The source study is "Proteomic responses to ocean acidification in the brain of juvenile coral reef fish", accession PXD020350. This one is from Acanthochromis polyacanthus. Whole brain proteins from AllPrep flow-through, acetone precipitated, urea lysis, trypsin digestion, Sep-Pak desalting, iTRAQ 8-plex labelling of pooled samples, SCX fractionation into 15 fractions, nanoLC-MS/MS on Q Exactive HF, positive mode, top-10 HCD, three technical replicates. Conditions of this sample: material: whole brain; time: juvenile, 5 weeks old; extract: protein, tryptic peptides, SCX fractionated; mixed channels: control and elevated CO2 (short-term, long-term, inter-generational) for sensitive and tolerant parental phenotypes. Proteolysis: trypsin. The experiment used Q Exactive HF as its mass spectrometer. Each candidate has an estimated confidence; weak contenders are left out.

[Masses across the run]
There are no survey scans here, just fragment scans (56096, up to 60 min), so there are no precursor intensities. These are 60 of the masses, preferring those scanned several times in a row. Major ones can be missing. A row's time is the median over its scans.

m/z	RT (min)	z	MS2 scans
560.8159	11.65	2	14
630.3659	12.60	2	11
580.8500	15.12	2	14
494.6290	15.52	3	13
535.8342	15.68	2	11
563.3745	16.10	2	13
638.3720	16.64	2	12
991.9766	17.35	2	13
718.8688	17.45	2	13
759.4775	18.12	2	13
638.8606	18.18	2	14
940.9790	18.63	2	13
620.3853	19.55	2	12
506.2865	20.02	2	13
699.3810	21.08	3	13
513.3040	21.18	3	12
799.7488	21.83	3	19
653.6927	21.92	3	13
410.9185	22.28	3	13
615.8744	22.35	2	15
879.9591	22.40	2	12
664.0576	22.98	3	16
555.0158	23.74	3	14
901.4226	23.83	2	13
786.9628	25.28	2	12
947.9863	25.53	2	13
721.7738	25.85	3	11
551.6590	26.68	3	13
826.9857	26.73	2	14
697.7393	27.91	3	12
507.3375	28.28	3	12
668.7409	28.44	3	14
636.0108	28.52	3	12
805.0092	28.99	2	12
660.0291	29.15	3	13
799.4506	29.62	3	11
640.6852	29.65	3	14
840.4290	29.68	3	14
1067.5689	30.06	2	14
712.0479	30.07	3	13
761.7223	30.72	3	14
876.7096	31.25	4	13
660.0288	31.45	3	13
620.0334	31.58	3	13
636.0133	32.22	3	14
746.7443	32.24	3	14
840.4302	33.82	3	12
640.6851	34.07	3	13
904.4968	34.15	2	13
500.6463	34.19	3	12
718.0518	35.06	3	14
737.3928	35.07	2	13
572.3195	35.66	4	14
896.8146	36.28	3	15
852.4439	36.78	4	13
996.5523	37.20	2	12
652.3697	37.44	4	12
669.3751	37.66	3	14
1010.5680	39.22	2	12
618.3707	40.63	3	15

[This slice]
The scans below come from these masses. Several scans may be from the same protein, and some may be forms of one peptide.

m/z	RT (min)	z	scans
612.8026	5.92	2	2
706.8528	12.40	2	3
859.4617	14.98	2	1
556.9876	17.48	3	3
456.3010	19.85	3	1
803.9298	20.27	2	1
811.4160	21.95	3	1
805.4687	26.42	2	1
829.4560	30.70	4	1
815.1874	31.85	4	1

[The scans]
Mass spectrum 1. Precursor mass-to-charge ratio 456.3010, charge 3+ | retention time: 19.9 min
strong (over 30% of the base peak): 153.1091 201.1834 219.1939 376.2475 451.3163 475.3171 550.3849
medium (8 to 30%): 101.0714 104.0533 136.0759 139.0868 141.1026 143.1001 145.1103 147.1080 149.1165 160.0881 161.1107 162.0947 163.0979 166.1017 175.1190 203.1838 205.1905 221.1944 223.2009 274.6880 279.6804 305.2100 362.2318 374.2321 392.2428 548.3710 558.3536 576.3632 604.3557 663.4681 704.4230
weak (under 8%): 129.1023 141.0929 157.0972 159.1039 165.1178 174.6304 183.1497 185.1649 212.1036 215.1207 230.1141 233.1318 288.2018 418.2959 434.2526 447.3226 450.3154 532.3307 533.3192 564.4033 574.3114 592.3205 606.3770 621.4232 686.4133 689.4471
Peak labels: y1 +K(+304.21) = 451.3163, y2 +V = 550.3849, y3 +L = 663.4681, b1 +(+304.21)-A = 376.2475, b2 +V = 475.3171, b3 +T = 576.3632, b4 +Q = 704.4230, b3-18 = 558.3536, b4-18 = 686.4133, a2 = 447.3226, a3 = 548.3710, imm. Q = 101.0714, tag ion = 305.2100
Candidate: (+304.21)-AVTQLVK(+304.21), 99%
Protein: Bassoon presynaptic cytomatrix protein (BSN, A0A3Q1G4I4)

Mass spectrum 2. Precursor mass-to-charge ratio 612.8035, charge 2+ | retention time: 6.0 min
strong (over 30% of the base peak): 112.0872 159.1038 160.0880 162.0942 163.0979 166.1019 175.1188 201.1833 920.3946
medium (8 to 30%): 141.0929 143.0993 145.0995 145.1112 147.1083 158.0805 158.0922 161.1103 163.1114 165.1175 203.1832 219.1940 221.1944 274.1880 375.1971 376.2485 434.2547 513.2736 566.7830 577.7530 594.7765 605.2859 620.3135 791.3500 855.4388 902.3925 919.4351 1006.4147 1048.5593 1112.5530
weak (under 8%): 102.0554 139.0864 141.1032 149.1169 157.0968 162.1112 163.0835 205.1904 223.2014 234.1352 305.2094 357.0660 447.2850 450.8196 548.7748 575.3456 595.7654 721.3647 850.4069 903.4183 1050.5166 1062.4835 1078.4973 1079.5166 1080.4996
Peak labels: y1 +R = 175.1188, y3 +AE = 375.1971, y5 +TE = 605.2859, y7 +GE = 791.3500, b1 +(+304.21)-E = 434.2547, b3 +GE = 620.3135, b4 +T = 721.3647, b5 +E = 850.4069, y1-17 = 158.0922, imm. E = 102.0554, imm. R-17 = 112.0872, tag ion = 305.2094
Candidate: (+304.21)-EGETEAER, 95%
Protein: Bassoon presynaptic cytomatrix protein (BSN, A0A3Q1G4I4)

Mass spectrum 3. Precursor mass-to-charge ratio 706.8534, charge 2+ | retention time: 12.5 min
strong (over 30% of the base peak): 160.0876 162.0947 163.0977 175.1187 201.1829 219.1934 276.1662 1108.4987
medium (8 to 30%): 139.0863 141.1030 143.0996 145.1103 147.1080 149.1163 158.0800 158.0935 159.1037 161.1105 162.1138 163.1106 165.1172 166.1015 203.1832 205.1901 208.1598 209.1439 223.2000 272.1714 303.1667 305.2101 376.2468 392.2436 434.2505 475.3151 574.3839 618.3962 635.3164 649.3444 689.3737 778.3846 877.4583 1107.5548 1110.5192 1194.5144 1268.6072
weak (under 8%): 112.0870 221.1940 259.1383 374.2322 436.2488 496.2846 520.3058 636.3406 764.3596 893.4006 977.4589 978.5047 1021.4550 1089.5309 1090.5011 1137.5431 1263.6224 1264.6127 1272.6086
Peak labels: y1 +R = 175.1187, y2 +T = 276.1662, y5 +VME = 635.3164, y6 +E = 764.3596, y7 +E = 893.4006, y8 +Q = 1021.4550, b1 +(+304.21)-S = 392.2436, b2 +Q = 520.3058, b3 +E = 649.3444, b4 +E = 778.3846, b5 +V = 877.4583, b7 +ME = 1137.5431, y1-17 = 158.0935, y2-17 = 259.1383, imm. R-17 = 112.0870, tag ion = 305.2101
Candidate: (+304.21)-SQEEVMETR, 99%
Protein: Bassoon presynaptic cytomatrix protein (BSN, A0A3Q1G4I4)

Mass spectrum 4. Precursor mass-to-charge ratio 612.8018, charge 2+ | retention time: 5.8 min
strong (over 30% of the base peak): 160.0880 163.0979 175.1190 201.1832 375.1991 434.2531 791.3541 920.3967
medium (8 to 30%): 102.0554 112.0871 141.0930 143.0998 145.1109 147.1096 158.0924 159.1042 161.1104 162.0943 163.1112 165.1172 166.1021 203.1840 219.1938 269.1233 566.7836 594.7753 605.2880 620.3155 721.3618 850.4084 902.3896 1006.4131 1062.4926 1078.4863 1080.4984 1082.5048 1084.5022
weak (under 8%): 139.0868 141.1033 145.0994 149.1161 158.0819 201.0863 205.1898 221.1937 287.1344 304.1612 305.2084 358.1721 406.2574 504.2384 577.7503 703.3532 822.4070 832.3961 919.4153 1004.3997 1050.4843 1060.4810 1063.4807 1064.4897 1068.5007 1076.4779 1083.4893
Same precursor as scan 2 and at about the same time. Recurring here: scan 2's b1, b3, b4, b5, y1, y3, y5 and y7.
Peak labels: y1 +R = 175.1190, y2 +E = 304.1612, y3 +A = 375.1991, y4 +E = 504.2384, y5 +T = 605.2880, y7 +GE = 791.3541, b1 +(+304.21)-E = 434.2531, b3 +GE = 620.3155, b4 +T = 721.3618, b5 +E = 850.4084, b7 +AE = 1050.4843, y1-17 = 158.0924, y2-17 = 287.1344, y3-17 = 358.1721, b4-18 = 703.3532, b5-18 = 832.3961, a1 = 406.2574, imm. E = 102.0554, imm. R-17 = 112.0871
Candidate: (+304.21)-EGETEAER, 99%
Protein: Bassoon presynaptic cytomatrix protein (BSN, A0A3Q1G4I4)

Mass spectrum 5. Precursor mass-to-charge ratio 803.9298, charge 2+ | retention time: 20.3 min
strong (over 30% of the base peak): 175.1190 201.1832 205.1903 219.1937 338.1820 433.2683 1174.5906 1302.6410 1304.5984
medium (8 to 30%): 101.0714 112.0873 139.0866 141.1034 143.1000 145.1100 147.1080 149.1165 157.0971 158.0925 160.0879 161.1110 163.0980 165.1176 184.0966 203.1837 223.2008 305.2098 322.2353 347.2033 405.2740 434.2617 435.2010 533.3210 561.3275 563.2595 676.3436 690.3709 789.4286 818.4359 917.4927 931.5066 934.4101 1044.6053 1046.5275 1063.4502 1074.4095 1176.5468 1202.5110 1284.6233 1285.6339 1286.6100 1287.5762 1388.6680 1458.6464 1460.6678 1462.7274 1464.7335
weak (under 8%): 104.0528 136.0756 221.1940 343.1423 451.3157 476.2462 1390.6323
Peak labels: y1 +R = 175.1190, y3 +ME = 435.2010, y4 +Q = 563.2595, y5 +L = 676.3436, y6 +L = 789.4286, y7 +Q = 917.4927, y8 +E = 1046.5275, y9 +Q = 1174.5906, b1 +(+304.21)-Q = 433.2683, b2 +Q = 561.3275, b3 +E = 690.3709, b4 +Q = 818.4359, b5 +L = 931.5066, b6 +L = 1044.6053, y1-17 = 158.0925, a1 = 405.2740, imm. Q = 101.0714, imm. M = 104.0528, imm. R-17 = 112.0873, tag ion = 305.2098
Candidate: (+304.21)-QQEQLLQMER, 99%
Protein: Bassoon presynaptic cytomatrix protein (BSN, A0A3Q1G4I4)
Apparently also in the isolation window: (+304.21)-QLEEAEEEATR/2 at m/z 804.91, with y3 = 347.2033, y4 = 476.2462, y8 = 934.4101, y9 = 1063.4502

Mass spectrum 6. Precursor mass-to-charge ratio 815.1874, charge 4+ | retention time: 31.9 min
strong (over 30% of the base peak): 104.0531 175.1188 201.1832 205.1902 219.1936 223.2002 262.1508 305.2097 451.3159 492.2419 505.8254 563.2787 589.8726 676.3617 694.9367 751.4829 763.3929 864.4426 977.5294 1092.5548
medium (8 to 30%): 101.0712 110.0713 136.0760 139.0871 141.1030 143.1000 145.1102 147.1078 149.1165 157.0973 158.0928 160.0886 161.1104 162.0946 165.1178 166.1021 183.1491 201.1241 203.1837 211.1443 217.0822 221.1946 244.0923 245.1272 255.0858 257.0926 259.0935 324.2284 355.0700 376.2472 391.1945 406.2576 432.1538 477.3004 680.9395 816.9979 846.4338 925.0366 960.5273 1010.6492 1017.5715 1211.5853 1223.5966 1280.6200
Peak labels: y1 +R = 175.1188, y2 +S = 262.1508, y3 +E = 391.1945, y4 +T = 492.2419, y5 +A = 563.2787, y6 +L = 676.3617, y7 +S = 763.3929, y8 +T = 864.4426, y9 +L = 977.5294, y10 +D = 1092.5548, y11 +M = 1223.5966, y12 +G = 1280.6200, b1 +(+304.21)-T = 406.2576, b2 +A = 477.3004, b4 +TK(+304.21) = 1010.6492, b4^2+ = 505.8254, b6^2+ +PA = 589.8726, b8^2+ +PI = 694.9367, b9^2+ +I = 751.4829, b10^2+ +M = 816.9979, b12^2+ +TD = 925.0366, b14^2+ +QG = 1017.5715, y1-17 = 158.0928, y2-17 = 245.1272, y8-18 = 846.4338, PI-28 internal = 183.1491, SL internal = 201.1241, PI internal = 211.1443, TD internal = 217.0822, DQ internal = 244.0923, PII internal = 324.2284, DQGM internal = 432.1538, imm. Q = 101.0712, imm. M = 104.0531
Candidate: (+304.21)-TATK(+304.21)PAPIIMTDQGMDLTSLATESR selected as M+1, 95%; alternatively (+304.21)-TATK(+304.21)PAPIIMTDQ(+0.98)GMDLTSLATESR, 5%
Protein: Bassoon presynaptic cytomatrix protein (BSN, A0A3Q1G4I4)

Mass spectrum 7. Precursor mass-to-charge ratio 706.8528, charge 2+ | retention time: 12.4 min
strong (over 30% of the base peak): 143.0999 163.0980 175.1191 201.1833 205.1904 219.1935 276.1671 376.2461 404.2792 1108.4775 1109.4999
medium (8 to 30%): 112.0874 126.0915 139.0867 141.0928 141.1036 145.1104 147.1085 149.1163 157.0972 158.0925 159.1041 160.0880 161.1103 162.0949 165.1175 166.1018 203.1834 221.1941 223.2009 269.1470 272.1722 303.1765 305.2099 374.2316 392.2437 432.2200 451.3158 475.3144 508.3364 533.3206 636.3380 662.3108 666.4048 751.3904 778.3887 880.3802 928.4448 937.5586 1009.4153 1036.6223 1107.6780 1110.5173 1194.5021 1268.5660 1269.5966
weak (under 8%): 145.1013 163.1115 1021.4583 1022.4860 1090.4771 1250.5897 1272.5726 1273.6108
The same precursor as scan 3 and at about the same time. Recurring here: scan 3's b1, b4, y1, y2 and y8.
Peak labels: y1 +R = 175.1191, y2 +T = 276.1671, y8 = 1021.4583, b1 +(+304.21)-S = 392.2437, b4 +QEE = 778.3887, y1-17 = 158.0925, imm. R-17 = 112.0874
Candidate: (+304.21)-SQEEVMETR, 90%
Protein: Bassoon presynaptic cytomatrix protein (BSN, A0A3Q1G4I4)

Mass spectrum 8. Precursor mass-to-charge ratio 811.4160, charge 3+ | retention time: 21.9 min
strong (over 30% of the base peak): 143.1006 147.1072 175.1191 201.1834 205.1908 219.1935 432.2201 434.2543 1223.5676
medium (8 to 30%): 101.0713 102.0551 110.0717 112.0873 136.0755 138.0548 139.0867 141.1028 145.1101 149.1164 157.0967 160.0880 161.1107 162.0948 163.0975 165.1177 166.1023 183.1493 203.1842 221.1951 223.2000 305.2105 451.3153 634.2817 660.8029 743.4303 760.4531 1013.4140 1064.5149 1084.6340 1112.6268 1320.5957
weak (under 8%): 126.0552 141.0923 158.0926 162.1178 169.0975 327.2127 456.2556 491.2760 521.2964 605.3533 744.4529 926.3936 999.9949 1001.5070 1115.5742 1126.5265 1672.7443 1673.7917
Peak labels: y1 +R = 175.1191, y3 +QE = 432.2201, y5 +SD = 634.2817, y7 +YE = 926.3936, y8 +S = 1013.4140, y10 +PL = 1223.5676, y11 +P = 1320.5957, y11^2+ = 660.8029, y18^2+ = 999.9949, b1 +(+304.21)-E = 434.2543, b2 +G = 491.2760, b4 +IR = 760.4531, b7^2+ +PPS = 521.2964, b8 +A = 1112.6268, b9^2+ +P = 605.3533, y1-17 = 158.0926, b4-17 = 743.4303, a8 = 1084.6340, GIR internal = 327.2127, imm. Q = 101.0713, imm. E = 102.0551, imm. R-17 = 112.0873, imm. Y = 136.0755, tag ion = 305.2105
Candidate: (+304.21)-EGIRPPSAPPLSYESDQER, 99%
Protein: Bassoon presynaptic cytomatrix protein (BSN, A0A3Q1G4I4)

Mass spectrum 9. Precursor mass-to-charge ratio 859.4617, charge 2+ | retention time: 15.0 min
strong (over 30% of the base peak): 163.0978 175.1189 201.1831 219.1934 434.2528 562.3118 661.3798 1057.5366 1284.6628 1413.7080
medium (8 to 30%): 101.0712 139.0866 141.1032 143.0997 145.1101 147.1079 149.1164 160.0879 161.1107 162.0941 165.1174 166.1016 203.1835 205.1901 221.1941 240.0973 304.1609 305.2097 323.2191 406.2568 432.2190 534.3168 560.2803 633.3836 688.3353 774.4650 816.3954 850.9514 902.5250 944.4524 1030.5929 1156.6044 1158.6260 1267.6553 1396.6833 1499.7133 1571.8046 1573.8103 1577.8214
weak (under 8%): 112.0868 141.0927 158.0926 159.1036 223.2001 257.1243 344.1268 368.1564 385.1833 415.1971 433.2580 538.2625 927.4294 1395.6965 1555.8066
Peak labels: y1 +R = 175.1189, y2 +E = 304.1609, y3 +Q = 432.2190, y4 +Q = 560.2803, y5 +Q = 688.3353, y6 +Q = 816.3954, y7 +Q = 944.4524, y8 +L = 1057.5366, y9 +V = 1156.6044, y10 +Q = 1284.6628, b1 +(+304.21)-E = 434.2528, b2 +Q = 562.3118, b3 +V = 661.3798, b4 +L = 774.4650, b5 +Q = 902.5250, y1-17 = 158.0926, y3-17 = 415.1971, y7-17 = 927.4294, a1 = 406.2568, a2 = 534.3168, a3 = 633.3836, precursor-17^2+ = 850.9514, QQ internal = 257.1243, QQQ internal = 385.1833, imm. Q = 101.0712, imm. R-17 = 112.0868, tag ion = 305.2097
Candidate: (+304.21)-EQVLQQQQQER, 99%
Protein: Bassoon presynaptic cytomatrix protein (BSN, A0A3Q1G4I4)

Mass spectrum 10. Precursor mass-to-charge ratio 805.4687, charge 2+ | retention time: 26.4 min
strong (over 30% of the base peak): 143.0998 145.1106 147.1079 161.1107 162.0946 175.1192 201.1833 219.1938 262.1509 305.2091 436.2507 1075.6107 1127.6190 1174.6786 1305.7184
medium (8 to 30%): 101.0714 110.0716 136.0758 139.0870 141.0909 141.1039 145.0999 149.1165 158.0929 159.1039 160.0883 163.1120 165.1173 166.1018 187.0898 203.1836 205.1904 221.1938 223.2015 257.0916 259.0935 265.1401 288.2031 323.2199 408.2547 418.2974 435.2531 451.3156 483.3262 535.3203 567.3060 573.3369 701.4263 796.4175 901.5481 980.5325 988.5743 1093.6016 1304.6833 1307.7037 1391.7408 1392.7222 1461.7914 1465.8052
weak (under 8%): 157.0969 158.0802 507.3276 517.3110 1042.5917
Peak labels: y1 +R = 175.1192, y2 +I = 288.2031, y4 +QT = 517.3110, y6 +AI = 701.4263, y8 +SI = 901.5481, y9 +S = 988.5743, y10 +S = 1075.6107, y11 +V = 1174.6786, b1 +(+304.21)-M = 436.2507, b2 +V = 535.3203, b5 +SSS = 796.4175, b7 +IA = 980.5325, y1-17 = 158.0929, b10-17 = 1305.7184, a1 = 408.2547, a2 = 507.3276, imm. Q = 101.0714
Candidate: (+304.21)-MVSSSIAIQTIR, 99%
Protein: Bassoon presynaptic cytomatrix protein (BSN, A0A3Q1G4I4)

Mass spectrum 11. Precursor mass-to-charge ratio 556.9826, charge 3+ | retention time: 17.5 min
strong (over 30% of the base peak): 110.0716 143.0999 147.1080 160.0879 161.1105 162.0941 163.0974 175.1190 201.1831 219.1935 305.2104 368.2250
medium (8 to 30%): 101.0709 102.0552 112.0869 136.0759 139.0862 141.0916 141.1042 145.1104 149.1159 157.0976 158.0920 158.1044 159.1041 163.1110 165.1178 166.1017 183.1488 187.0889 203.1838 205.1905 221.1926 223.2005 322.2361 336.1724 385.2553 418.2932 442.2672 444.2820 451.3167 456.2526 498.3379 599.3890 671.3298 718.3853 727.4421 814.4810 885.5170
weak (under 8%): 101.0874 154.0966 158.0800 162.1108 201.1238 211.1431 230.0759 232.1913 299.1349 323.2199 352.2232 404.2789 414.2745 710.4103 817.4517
Peak labels: y1 +R = 175.1190, y3 +PI = 385.2553, y4 +L = 498.3379, y5 +T = 599.3890, y6 +Q = 727.4421, y7 +S = 814.4810, y8 +A = 885.5170, b1 +(+304.21)-H = 442.2672, b4 +GGD = 671.3298, b4^2+ = 336.1724, y1-17 = 158.0920, y3-17 = 368.2250, y6-17 = 710.4103, a1 = 414.2745, GGD internal = 230.0759, imm. Q = 101.0709, imm. H = 110.0716, imm. R-17 = 112.0869, tag ion = 305.2104
Candidate: (+304.21)-HGGDIASQTLPIR, 99%
Protein: Bassoon presynaptic cytomatrix protein (BSN, A0A3Q1G4I4)

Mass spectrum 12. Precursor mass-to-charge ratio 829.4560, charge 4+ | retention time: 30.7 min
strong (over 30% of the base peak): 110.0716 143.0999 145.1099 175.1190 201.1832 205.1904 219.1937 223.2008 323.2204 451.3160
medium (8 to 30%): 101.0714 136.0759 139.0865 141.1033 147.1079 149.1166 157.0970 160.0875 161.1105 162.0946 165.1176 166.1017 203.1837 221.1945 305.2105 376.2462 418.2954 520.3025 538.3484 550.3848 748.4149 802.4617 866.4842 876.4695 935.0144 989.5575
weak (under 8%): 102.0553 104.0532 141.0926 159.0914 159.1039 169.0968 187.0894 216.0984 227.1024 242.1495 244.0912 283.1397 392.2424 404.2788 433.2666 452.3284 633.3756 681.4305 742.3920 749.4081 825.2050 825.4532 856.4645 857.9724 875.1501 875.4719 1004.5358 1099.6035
Peak labels: y1 +R = 175.1190, y10^2+ = 802.4617, y11^2+ +Q = 866.4842, y12^2+ +H = 935.0144, b1 +(+304.21)-S = 392.2424, b2 +Q = 520.3025, b4 +LD = 748.4149, b5 +Q = 876.4695, b6 +I = 989.5575, y11-17^2+ = 857.9724, b7-18 = 1099.6035, imm. Q = 101.0714, imm. E = 102.0553, imm. H = 110.0716, tag ion = 305.2105
Candidate: (+304.21)-SQLDQIQSLQHQLQQQLEEQK(+304.21)R selected as M+1, 80%; alternatively (+304.21)-SQLDQIQSLQ(+0.98)HQLQQQLEEQK(+304.21)R, 5%; alternatively something else, 15%
Protein: Bassoon presynaptic cytomatrix protein (BSN, A0A3Q1G4I4)

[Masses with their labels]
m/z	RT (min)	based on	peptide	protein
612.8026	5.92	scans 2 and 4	(+304.21)-EGETEAER	BSN
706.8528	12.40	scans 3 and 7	(+304.21)-SQEEVMETR	BSN
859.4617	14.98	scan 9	(+304.21)-EQVLQQQQQER	BSN
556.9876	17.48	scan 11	(+304.21)-HGGDIASQTLPIR	BSN
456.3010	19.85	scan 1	(+304.21)-AVTQLVK(+304.21)	BSN
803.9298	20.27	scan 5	(+304.21)-QQEQLLQMER	BSN
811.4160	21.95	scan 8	(+304.21)-EGIRPPSAPPLSYESDQER	BSN
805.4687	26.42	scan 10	(+304.21)-MVSSSIAIQTIR	BSN
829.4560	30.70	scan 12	(+304.21)-SQLDQIQSLQHQLQQQLEEQK(+304.21)R selected as M+1 (uncertain)	BSN
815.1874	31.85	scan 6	(+304.21)-TATK(+304.21)PAPIIMTDQGMDLTSLATESR selected as M+1	BSN

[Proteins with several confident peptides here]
- Scans 1, 2, 3, 4, 5, 6, 7, 8, 9, 10, 11 and 12: 10 peptides of Bassoon presynaptic cytomatrix protein (BSN, A0A3Q1G4I4). These scans cover residues 1430-1454, 1671-1677, 1720-1738, 1820-1832, 2175-2182, 2186-2195, 2242-2252, 2268-2289, 2330-2338 and 2454-2465 of its 3661 residues.